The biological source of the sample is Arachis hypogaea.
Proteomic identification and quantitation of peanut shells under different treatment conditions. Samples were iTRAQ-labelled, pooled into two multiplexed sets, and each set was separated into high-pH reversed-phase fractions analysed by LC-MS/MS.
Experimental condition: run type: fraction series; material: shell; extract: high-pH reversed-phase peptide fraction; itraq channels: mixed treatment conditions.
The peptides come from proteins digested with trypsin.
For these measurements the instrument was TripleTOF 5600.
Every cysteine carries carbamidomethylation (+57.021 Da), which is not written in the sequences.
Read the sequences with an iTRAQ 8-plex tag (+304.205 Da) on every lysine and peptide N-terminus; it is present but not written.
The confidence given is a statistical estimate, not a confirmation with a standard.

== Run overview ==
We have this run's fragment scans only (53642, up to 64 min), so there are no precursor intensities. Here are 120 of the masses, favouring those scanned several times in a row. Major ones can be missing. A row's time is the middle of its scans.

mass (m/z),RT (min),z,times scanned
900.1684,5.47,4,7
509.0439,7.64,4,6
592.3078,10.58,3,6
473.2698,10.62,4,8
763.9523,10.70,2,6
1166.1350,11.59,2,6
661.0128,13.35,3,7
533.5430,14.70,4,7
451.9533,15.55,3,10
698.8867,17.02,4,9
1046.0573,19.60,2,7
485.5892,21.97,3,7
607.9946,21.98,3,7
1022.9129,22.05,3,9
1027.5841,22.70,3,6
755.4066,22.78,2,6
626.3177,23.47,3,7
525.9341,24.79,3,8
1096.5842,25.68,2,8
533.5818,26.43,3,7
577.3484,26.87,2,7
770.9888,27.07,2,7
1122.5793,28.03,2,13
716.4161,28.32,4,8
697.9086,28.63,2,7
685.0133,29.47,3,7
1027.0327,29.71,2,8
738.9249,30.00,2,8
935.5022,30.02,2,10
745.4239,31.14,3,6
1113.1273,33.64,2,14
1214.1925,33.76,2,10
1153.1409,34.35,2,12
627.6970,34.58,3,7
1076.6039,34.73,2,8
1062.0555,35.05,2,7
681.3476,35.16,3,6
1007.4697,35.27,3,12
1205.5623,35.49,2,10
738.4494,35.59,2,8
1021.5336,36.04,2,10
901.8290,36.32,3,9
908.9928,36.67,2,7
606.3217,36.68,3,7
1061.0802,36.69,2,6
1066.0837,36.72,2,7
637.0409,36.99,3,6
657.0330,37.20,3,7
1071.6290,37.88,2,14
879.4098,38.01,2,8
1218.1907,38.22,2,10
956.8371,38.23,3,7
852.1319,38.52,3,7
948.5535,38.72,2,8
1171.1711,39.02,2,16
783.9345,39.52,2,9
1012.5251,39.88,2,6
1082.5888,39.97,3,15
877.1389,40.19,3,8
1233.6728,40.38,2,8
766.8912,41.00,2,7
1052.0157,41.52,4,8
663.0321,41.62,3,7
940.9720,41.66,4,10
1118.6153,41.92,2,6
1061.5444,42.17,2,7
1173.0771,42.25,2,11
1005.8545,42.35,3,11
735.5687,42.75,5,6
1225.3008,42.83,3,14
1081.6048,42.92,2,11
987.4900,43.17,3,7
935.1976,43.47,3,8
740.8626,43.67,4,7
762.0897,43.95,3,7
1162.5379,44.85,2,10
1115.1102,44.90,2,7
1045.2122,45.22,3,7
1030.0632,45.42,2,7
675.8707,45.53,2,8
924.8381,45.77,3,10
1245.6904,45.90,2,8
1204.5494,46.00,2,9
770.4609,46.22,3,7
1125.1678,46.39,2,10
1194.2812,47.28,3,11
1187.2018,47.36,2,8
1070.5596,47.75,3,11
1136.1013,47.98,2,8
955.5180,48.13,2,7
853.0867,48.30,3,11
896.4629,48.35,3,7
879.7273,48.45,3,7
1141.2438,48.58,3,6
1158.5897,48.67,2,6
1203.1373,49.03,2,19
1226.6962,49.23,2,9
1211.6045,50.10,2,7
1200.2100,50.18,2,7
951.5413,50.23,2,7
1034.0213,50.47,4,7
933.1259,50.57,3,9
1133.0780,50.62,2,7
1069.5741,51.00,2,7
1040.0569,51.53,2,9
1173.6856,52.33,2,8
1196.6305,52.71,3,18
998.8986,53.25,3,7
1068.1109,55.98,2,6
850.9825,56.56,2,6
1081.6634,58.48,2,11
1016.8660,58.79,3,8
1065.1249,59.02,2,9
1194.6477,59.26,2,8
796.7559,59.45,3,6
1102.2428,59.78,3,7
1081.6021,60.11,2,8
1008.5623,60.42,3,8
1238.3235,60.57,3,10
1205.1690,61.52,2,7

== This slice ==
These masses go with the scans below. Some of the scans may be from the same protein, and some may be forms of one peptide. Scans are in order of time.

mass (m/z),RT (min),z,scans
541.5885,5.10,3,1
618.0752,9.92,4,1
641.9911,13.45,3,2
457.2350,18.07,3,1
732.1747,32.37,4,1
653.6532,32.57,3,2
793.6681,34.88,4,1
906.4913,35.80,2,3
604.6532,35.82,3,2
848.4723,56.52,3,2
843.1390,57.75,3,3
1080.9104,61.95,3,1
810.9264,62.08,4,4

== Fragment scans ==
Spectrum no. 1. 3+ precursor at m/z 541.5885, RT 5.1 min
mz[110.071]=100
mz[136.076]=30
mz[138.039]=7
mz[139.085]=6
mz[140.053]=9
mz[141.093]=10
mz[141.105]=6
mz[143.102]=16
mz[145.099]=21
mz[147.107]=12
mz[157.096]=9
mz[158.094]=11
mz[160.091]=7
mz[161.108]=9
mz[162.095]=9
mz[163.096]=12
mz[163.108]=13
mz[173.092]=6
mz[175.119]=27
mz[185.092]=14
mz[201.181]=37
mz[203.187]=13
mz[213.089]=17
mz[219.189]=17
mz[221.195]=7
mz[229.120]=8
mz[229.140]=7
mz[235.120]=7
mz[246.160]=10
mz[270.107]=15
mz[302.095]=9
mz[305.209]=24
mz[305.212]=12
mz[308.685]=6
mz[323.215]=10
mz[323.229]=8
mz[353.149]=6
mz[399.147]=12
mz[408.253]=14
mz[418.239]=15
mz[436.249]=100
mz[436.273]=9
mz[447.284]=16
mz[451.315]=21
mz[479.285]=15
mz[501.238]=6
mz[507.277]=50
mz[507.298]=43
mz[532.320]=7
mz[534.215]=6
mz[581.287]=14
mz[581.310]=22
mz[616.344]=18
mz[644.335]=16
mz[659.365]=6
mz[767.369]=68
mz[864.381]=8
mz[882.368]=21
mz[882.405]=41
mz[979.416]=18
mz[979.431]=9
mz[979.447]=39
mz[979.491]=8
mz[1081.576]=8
Interpreted peaks:
ion	m/z
y(1) +R	175.119
y(2) +A	246.160
y(4) +AT	418.239
y(5) +Y	581.310
y(7) +GE	767.369
y(8) +D	882.405
y(9) +P	979.447
b(1) +M	436.249
b(2) +A	507.298
y(1)-NH3	158.094
y(8)-H2O	864.381
a(1)	408.253
a(3)	616.344
internal AT-CO	145.099
internal AT	173.092
internal PD-CO	185.092
internal PD	213.089
internal HP	235.120
internal PDG	270.107
imm H	110.071
imm Y	136.076
intact tag	305.212
Rank 1: MAHPDGEYATAR, 99%

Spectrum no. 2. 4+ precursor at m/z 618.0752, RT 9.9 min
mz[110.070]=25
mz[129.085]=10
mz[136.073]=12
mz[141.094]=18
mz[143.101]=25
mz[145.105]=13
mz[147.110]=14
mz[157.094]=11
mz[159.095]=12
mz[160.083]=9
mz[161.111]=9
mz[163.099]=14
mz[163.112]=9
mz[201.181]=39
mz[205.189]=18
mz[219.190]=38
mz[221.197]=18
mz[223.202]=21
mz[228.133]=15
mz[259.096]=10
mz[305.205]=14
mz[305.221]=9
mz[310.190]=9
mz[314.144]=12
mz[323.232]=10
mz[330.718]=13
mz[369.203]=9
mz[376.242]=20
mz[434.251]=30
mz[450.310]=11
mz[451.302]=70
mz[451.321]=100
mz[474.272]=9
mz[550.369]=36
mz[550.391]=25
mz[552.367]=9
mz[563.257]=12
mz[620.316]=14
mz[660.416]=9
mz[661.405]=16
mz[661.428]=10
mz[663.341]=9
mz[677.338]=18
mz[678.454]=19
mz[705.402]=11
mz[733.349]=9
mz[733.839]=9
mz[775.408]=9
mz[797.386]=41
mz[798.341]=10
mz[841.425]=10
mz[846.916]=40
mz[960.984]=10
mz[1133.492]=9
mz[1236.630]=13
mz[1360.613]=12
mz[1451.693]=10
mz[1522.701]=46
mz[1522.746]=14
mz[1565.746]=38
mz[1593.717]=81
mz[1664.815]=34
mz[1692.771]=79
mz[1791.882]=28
Interpreted peaks:
ion	m/z
y(1) +K	451.321
y(2) +V	550.391
y(3) +Q	678.454
b(1) +E	434.251
b(3) +GE	620.316
b(4) +G	677.338
b(10)++	733.349
b(11) +G	1522.701
b(12) +A	1593.717
b(12)++	797.386
b(13)++ +V	846.916
b(14) +V	1791.882
y(3)-NH3	661.428
a(12)	1565.746
internal GAV	228.133
imm Y	136.073
Rank 1: EGEGYERPNEGAVVQVK, 99%

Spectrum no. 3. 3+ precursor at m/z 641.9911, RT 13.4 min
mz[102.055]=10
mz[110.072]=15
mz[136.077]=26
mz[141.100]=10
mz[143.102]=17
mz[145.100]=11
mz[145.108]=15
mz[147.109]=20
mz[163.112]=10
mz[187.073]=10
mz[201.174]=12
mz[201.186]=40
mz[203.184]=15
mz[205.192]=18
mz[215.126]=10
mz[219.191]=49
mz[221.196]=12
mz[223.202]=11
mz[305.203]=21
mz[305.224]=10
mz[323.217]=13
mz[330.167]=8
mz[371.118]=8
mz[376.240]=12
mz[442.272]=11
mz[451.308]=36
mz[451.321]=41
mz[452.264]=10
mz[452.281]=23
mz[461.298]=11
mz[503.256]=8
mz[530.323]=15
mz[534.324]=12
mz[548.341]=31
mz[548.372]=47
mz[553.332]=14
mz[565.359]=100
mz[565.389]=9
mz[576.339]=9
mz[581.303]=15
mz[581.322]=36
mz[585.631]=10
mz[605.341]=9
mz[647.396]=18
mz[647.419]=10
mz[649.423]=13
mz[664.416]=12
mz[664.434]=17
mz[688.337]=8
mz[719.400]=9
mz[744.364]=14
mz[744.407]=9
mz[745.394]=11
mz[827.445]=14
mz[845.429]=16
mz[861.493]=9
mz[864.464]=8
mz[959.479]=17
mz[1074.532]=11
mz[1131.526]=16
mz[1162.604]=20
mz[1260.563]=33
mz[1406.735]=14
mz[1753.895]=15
Interpreted peaks:
ion	m/z
y(1) +K	451.321
y(2) +N	565.359
y(3) +V	664.434
b(1) +F	452.281
b(2) +E	581.322
b(4) +YT	845.429
b(5) +N	959.479
b(7) +DG	1131.526
b(8) +E	1260.563
y(2)-NH3	548.341
y(3)-NH3	647.396
y(8)-H2O	1162.604
a(2)	553.332
imm E	102.055
imm Y	136.077
Rank 1: FEYTNDGEVNK, 99%

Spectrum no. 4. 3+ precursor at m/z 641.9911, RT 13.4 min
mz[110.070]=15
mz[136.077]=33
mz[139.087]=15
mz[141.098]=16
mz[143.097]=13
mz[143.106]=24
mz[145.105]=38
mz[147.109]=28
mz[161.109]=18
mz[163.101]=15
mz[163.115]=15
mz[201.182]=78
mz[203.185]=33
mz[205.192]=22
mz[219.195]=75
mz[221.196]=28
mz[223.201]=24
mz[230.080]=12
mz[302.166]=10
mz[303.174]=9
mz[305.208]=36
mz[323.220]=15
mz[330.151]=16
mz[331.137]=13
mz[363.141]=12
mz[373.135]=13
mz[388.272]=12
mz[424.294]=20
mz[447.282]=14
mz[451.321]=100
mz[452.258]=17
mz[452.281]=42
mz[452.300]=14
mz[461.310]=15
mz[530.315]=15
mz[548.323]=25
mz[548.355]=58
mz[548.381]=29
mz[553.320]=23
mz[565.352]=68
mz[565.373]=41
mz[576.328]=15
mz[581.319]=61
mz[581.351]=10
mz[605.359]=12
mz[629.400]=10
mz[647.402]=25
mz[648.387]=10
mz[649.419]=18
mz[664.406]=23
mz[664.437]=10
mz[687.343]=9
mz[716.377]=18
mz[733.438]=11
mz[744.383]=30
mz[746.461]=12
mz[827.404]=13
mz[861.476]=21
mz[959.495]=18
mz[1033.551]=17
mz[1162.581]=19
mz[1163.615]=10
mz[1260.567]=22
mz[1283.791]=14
The same precursor as scan 3 and at about the same time. Recurring here: that scan's b(1), b(2), b(5), b(8), y(1), y(2) and y(3).
Interpreted peaks:
ion	m/z
y(1) +K	451.321
y(2) +N	565.352
y(3) +V	664.437
b(1) +F	452.281
b(2) +E	581.319
b(3) +Y	744.383
b(5) +TN	959.495
b(8) +DGE	1260.567
y(3)-NH3	647.402
y(8)-H2O	1162.581
a(1)	424.294
a(2)	553.320
imm Y	136.077
Rank 1: FEYTNDGEVNK, 99%

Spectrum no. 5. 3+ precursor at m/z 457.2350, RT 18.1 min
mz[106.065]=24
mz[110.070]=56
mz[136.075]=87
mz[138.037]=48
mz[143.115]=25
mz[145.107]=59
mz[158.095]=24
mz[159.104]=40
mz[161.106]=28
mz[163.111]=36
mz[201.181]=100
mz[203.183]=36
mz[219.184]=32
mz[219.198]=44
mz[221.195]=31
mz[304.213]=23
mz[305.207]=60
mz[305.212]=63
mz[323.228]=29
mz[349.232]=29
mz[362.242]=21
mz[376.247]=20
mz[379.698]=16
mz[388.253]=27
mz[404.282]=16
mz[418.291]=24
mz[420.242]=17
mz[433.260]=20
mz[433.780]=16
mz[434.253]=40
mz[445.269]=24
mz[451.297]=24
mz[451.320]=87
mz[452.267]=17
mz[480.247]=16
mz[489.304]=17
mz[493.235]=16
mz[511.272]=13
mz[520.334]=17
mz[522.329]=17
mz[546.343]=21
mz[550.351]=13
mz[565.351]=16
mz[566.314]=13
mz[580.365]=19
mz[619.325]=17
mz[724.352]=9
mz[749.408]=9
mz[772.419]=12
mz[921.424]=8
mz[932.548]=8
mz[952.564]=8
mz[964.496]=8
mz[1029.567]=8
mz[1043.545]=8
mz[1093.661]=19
Interpreted peaks: no assignments
Rank 1: not identified

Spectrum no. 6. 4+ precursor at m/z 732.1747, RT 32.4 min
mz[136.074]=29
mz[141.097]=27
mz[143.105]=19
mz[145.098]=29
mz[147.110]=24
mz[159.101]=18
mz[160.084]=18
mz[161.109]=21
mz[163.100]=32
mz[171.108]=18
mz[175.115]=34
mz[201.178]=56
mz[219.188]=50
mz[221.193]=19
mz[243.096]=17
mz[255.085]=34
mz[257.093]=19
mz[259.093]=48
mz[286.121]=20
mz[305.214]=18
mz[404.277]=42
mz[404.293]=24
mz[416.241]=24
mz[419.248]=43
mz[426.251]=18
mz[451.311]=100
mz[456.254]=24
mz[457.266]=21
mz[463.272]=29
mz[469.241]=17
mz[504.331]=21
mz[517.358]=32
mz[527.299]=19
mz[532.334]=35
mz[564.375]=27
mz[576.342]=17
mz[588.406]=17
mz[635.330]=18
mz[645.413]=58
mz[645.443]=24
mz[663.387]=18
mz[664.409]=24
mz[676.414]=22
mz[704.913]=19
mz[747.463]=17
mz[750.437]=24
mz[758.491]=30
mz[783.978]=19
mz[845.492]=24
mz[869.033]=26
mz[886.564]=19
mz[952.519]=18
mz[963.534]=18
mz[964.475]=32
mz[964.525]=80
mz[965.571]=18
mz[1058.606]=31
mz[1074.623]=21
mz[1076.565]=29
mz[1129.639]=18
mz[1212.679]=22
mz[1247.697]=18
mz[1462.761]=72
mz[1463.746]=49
Interpreted peaks: no assignments
Rank 1: unidentified

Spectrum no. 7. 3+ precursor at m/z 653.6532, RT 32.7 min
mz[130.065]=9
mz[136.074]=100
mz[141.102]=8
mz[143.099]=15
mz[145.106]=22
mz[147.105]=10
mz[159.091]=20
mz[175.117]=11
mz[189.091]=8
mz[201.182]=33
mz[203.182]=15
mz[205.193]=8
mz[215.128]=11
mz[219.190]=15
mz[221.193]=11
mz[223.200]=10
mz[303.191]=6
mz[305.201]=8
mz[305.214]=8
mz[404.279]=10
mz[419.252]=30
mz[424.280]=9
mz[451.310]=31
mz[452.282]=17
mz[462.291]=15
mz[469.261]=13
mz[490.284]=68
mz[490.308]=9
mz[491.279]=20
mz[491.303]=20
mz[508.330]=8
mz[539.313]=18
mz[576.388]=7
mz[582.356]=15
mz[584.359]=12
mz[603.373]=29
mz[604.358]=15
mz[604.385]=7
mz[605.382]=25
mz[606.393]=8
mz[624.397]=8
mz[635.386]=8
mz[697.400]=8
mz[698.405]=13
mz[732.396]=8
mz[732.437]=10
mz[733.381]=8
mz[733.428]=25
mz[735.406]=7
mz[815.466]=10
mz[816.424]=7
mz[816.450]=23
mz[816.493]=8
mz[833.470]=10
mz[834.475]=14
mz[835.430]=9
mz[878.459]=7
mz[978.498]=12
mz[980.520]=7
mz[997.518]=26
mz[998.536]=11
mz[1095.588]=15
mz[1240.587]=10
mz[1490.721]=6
Interpreted peaks:
ion	m/z
y(1) +R	175.117
y(3) +FF	469.261
y(9)	1240.587
b(2) +GE	491.279
b(3) +L	604.358
b(10)	1490.721
Rank 1: GELDELEREDFFR, 90%

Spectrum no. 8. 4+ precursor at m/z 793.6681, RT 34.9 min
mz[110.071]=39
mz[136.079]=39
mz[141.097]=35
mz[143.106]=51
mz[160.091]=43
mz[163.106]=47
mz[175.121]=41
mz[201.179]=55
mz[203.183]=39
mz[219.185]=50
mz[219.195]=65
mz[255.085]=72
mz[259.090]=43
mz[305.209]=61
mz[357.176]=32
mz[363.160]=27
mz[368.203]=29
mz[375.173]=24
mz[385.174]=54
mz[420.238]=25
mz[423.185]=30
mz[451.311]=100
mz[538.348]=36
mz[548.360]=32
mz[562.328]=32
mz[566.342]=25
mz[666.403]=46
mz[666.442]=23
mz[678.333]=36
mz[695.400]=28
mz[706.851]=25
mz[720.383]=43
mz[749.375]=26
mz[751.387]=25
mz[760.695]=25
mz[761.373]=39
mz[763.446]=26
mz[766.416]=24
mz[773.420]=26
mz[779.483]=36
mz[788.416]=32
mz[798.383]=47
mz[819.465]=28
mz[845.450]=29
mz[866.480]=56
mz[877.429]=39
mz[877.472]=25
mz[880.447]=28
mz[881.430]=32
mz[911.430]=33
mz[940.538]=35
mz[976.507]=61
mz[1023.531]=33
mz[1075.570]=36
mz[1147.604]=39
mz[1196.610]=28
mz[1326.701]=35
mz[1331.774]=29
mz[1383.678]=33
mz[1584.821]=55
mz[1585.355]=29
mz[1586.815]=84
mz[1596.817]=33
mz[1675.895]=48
Interpreted peaks:
ion	m/z
y(1) +K	451.311
y(3) +TN	666.403
y(4) +I	779.483
y(11)++	788.416
b(5)	678.333
b(6) +A	749.375
b(7) +Q	877.429
b(8) +V	976.507
b(9) +V	1075.570
b(12)++ +AHE	706.851
b(14) +LA	1596.817
b(20)+++	760.695
b(21)+++ +L	798.383
imm H	110.071
intact tag	305.209
Rank 1: GDGSGAQVVAHELAHSWTGN(+0.98)LITNK, 45%; GDGSGAQVVAHELAHSWTGNLITNK with an M+1 precursor, 35%

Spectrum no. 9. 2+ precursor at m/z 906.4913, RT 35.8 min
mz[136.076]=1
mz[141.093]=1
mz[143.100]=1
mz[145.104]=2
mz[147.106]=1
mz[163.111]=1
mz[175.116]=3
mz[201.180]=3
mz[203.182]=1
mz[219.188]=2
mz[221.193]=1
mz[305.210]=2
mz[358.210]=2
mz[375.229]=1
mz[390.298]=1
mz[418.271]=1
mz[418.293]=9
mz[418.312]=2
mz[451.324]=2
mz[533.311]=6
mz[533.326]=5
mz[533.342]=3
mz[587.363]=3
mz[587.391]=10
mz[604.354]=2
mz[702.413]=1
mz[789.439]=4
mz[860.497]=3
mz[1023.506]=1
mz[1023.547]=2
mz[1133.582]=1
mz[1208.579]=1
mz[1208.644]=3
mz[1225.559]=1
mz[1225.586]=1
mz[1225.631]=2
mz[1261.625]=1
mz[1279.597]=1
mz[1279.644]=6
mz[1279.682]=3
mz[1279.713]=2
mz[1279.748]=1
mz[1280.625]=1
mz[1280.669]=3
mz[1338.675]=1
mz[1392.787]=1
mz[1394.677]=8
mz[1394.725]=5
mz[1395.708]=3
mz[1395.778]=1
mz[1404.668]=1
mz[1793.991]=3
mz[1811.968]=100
Interpreted peaks:
ion	m/z
y(1) +R	175.116
y(3) +SL	375.229
y(5) +LV	587.391
y(6) +D	702.413
y(8) +AS	860.497
y(11) +GQY	1208.644
y(12) +A	1279.682
y(13) +D	1394.677
b(1) +I	418.293
b(2) +D	533.326
b(3) +A	604.354
b(5) +GQ	789.439
b(7) +YA	1023.547
b(9) +SD	1225.586
b(10) +L	1338.675
y(3)-NH3	358.210
y(10)-H2O	1133.582
b(9)-NH3	1208.579
a(1)	390.298
precursor	1811.968
imm Y	136.076
intact tag	305.210
Rank 1: IDAGQYASDLVSLR, 99%

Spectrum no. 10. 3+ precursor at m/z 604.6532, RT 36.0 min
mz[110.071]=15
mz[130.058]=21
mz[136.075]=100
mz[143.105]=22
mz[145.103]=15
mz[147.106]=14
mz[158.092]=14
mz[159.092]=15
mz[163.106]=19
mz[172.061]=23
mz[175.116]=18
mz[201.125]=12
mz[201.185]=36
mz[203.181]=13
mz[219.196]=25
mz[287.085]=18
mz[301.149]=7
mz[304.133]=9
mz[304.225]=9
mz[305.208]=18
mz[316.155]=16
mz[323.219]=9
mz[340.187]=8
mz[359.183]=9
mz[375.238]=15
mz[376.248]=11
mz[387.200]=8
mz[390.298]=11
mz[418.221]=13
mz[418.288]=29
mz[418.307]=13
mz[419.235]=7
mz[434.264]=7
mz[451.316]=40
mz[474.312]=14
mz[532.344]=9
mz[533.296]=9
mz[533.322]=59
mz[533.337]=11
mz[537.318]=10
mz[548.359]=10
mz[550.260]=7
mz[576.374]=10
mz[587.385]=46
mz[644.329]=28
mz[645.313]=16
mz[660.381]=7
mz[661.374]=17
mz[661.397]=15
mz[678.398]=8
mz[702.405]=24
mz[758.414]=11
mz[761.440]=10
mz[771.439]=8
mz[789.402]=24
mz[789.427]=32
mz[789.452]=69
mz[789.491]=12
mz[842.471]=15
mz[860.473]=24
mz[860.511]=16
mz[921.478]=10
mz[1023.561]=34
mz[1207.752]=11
Same neutral mass as scan 9, at another charge and at about the same time. Shared peaks include scan 9's b(2), b(5), b(7), y(1), y(3), y(5) and y(6).
Interpreted peaks:
ion	m/z
y(1) +R	175.116
y(3) +SL	375.238
y(4) +V	474.312
y(5) +L	587.385
y(6) +D	702.405
y(8) +AS	860.473
b(2) +ID	533.322
b(4) +AG	661.374
b(5) +Q	789.452
b(7) +YA	1023.561
y(1)-NH3	158.092
y(8)-H2O	842.471
b(5)-H2O	771.439
a(1)	390.298
a(3)	576.374
a(5)	761.440
imm Y	136.075
Rank 1: IDAGQYASDLVSLR, 99%

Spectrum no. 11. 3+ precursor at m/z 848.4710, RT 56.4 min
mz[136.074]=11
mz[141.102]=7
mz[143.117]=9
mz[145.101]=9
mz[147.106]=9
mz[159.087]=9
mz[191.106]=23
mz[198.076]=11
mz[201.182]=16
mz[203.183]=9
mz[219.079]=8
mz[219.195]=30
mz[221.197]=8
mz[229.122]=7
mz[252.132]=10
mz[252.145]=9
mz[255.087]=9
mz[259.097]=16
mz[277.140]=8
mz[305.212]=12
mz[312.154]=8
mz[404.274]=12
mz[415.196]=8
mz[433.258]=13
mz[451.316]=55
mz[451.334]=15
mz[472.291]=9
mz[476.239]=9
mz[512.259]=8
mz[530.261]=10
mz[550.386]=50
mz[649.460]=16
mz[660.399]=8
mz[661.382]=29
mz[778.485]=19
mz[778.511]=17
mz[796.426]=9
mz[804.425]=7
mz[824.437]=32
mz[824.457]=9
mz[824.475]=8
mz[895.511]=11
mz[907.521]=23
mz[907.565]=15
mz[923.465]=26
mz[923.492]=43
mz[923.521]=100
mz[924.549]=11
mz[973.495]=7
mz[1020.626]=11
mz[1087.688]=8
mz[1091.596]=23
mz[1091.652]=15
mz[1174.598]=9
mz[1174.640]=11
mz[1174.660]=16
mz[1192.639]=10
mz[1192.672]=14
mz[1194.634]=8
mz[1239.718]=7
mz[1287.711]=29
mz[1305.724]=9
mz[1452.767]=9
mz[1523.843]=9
Interpreted peaks:
ion	m/z
y(1) +K	451.316
y(2) +V	550.386
y(3) +V	649.460
y(4) +E	778.485
y(5) +E	907.521
y(6) +L	1020.626
y(7) +A	1091.652
y(11)	1523.843
b(3) +QLD	661.382
b(4) +Y	824.437
b(5) +V	923.521
b(7) +PA	1091.596
b(8) +T	1192.639
b(9) +I	1305.724
b(10) +M(+15.99)	1452.767
b(8)-H2O	1174.640
b(9)-H2O	1287.711
a(5)	895.511
internal M(+15.99)A	219.079
internal PATIM(+15.99)	530.261
imm Y	136.074
intact tag	305.212
Rank 1: QLDYVPATIM(+15.99)ALEEVVK, 99%

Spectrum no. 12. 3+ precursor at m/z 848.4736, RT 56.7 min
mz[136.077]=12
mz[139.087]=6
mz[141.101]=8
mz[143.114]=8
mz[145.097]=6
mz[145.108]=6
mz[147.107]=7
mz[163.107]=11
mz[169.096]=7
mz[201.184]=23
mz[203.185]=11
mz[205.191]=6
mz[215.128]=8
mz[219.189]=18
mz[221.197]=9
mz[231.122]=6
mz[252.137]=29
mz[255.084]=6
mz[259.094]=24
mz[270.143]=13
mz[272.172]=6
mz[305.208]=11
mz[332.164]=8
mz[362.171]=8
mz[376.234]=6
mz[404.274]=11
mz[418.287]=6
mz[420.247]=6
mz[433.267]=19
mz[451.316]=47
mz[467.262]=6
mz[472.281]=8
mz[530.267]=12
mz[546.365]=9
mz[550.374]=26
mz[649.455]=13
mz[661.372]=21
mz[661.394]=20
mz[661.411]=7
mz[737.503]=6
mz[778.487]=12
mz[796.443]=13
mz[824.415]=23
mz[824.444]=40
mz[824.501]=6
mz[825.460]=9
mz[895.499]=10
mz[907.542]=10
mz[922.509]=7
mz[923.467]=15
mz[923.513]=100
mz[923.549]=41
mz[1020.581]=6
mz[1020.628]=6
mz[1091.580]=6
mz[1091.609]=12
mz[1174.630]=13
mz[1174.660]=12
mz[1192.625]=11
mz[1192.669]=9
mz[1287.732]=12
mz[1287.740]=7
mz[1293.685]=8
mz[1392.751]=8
Same precursor as scan 11 and at about the same time. The peaks in common include scan 11's b(3), b(4), b(5), b(7), y(1), y(3), y(4) and y(6).
Interpreted peaks:
ion	m/z
y(1) +K	451.316
y(3) +VV	649.455
y(4) +E	778.487
y(5) +E	907.542
y(6) +L	1020.628
b(1) +Q	433.267
b(2) +L	546.365
b(3) +D	661.372
b(4) +Y	824.444
b(5) +V	923.513
b(6) +P	1020.581
b(7) +A	1091.609
b(8) +T	1192.669
b(8)-H2O	1174.630
b(9)-H2O	1287.732
internal PAT-H2O	252.137
internal PAT	270.143
internal IM(+15.99)A	332.164
internal PATIM(+15.99)	530.267
imm Y	136.077
Rank 1: QLDYVPATIM(+15.99)ALEEVVK, 99%

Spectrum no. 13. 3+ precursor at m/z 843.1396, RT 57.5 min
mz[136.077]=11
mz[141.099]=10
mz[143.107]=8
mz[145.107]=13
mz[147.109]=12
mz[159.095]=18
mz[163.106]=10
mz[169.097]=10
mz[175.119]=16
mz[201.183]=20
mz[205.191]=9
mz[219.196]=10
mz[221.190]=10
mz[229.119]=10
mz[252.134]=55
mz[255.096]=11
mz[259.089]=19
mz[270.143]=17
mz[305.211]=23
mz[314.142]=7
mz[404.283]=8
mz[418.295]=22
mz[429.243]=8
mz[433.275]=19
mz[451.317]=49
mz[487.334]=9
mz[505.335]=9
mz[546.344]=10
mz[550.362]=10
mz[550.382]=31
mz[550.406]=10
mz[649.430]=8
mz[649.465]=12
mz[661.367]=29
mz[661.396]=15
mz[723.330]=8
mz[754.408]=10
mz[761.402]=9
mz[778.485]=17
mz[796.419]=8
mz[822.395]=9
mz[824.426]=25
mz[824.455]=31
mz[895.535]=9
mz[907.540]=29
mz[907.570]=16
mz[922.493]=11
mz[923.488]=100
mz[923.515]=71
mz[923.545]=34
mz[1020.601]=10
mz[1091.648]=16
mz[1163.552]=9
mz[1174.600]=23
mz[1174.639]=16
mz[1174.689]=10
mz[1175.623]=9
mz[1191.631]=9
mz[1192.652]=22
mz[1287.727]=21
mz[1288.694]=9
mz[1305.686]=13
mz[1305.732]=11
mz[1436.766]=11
Against scan 11, the neutral mass is about 15.99 Da lighter. Recurring here: scan 11's b(8), b(9), y(1), y(2), y(3), y(4), y(5) and y(7). Moved by the same mass: scan 11's b(10) to 1436.766.
Interpreted peaks:
ion	m/z
y(1) +K	451.317
y(2) +V	550.382
y(3) +V	649.465
y(4) +E	778.485
y(5) +E	907.540
y(7) +AL	1091.648
y(7)++	546.344
y(15)+++	661.367
b(1) +Q	433.275
b(4) +LDY	824.455
b(5) +V	923.515
b(8) +PAT	1192.652
b(9) +I	1305.732
b(10) +M	1436.766
b(8)-H2O	1174.639
b(8)-NH3	1175.623
b(9)-H2O	1287.727
b(9)-NH3	1288.694
internal PAT-H2O	252.134
internal PAT	270.143
imm Y	136.077
intact tag	305.211
Rank 1: QLDYVPATIMALEEVVK, 99%

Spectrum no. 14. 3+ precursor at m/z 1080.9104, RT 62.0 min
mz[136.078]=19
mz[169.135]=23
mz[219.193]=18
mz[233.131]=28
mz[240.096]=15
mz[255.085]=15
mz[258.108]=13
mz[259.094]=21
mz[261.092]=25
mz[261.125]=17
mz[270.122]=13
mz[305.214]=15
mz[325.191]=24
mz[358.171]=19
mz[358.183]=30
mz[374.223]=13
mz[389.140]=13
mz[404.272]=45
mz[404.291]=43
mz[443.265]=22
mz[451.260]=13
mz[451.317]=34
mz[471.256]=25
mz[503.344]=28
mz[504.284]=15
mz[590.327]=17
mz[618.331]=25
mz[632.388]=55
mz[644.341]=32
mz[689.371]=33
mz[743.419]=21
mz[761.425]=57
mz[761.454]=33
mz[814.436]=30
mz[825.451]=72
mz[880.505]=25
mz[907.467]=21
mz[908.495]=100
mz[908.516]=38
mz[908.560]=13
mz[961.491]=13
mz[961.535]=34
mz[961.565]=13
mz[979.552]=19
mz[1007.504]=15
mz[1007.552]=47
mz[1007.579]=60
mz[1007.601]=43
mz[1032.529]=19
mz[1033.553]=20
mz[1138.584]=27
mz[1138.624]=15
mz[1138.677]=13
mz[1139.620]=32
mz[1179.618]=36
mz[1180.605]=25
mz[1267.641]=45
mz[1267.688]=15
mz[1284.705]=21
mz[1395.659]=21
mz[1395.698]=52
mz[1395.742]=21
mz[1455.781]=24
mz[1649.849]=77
Interpreted peaks:
ion	m/z
y(6)	644.341
y(7) +V	743.419
y(8) +A	814.436
y(9) +F	961.535
y(11) +FA	1179.618
y(11)++	590.327
y(13) +YL	1455.781
y(15) +PP	1649.849
y(15)++	825.451
b(1) +V	404.272
b(2) +V	503.344
b(3) +E	632.388
b(4) +E	761.425
b(5) +F	908.495
b(6) +V	1007.579
b(7) +M	1138.624
b(8) +E	1267.641
b(9) +Q	1395.698
a(5)	880.505
internal EQ-H2O	240.096
internal EQ	258.108
internal PPY	358.171
internal PPYL	471.256
imm Y	136.078
Rank 1: VVEEFVMEQPVPPYLFAFAVGQLGNR, 99%

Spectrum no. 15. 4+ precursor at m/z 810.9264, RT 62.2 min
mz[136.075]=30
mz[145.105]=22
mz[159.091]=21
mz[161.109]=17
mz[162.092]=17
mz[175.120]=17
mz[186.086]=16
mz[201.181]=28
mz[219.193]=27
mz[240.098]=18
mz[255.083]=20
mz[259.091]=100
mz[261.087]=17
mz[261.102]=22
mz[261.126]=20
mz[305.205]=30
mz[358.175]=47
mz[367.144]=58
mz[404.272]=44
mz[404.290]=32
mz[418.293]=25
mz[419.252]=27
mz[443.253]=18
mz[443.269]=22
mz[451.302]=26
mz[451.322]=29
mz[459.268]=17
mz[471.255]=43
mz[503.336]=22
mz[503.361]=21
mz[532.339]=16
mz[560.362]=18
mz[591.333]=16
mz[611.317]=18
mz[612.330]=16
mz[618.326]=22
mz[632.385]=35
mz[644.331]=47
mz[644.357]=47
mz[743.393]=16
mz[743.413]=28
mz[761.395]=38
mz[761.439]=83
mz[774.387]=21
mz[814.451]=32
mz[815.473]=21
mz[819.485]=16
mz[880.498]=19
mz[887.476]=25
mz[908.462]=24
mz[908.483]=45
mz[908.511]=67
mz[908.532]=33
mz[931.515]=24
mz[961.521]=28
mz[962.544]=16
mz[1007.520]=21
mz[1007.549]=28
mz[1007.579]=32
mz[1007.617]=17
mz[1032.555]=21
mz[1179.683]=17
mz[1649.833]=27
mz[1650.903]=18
The same neutral mass as scan 14, in a different charge state and at about the same time. Shared peaks include scan 14's b(3), b(4), b(5), b(6), y(6), y(7), y(8) and y(9).
Interpreted peaks:
ion	m/z
y(1) +R	175.120
y(4) +LGN	459.268
y(6) +GQ	644.357
y(7) +V	743.413
y(8) +A	814.451
y(9) +F	961.521
y(10) +A	1032.555
b(3) +VVE	632.385
b(4) +E	761.439
b(5) +F	908.511
b(6) +V	1007.579
internal PPY	358.175
internal PPYLF	618.326
imm Y	136.075
Rank 1: VVEEFVMEQPVPPYLFAFAVGQLGNR, 90%

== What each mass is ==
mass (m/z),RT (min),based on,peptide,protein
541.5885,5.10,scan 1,MAHPDGEYATAR,(S)-2-hydroxy-acid oxidase (A0A444ZSC4)
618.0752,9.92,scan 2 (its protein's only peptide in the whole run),EGEGYERPNEGAVVQVK,peptidylprolyl isomerase (A0A445AAR8) (rests on one peptide)
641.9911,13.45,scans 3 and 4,FEYTNDGEVNK,V-type proton ATPase subunit D (A0A444XBS7)
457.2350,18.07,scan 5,unknown,-
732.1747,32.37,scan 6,unknown,-
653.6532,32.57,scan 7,GELDELEREDFFR,V-type proton ATPase subunit D (A0A444XBS7)
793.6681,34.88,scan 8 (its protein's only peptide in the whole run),GDGSGAQVVAHELAHSWTGN(+0.98)LITNK (only a guess),"Leucine aminopeptidase (A0A444XUU8), if the peptide is right (rests on one peptide)"
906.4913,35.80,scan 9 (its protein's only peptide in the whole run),IDAGQYASDLVSLR,Heparanase-like protein (A0A445DVD3) (rests on one peptide)
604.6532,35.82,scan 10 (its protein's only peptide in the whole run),IDAGQYASDLVSLR,Heparanase-like protein (A0A445DVD3) (rests on one peptide)
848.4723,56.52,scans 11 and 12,QLDYVPATIM(+15.99)ALEEVVK,(S)-2-hydroxy-acid oxidase (A0A444ZSC4)
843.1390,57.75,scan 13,QLDYVPATIMALEEVVK,(S)-2-hydroxy-acid oxidase (A0A444ZSC4)
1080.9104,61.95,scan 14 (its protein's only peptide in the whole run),VVEEFVMEQPVPPYLFAFAVGQLGNR,Leucine aminopeptidase (A0A444XUU8) (rests on one peptide)
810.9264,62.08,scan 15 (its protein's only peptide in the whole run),VVEEFVMEQPVPPYLFAFAVGQLGNR,Leucine aminopeptidase (A0A444XUU8) (rests on one peptide)

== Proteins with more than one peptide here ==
- Scans 1, 11, 12 and 13: 2 peptides of (S)-2-hydroxy-acid oxidase (Ahy_B03g061888, A0A444ZSC4). These scans cover residues 173-184 and 348-364 of its 457 residues.
- Scans 3, 4 and 7: 2 peptides of V-type proton ATPase subunit D (Ahy_B09g094632, A0A444XBS7). These scans cover residues 111-121 and 192-204 of its 262 residues.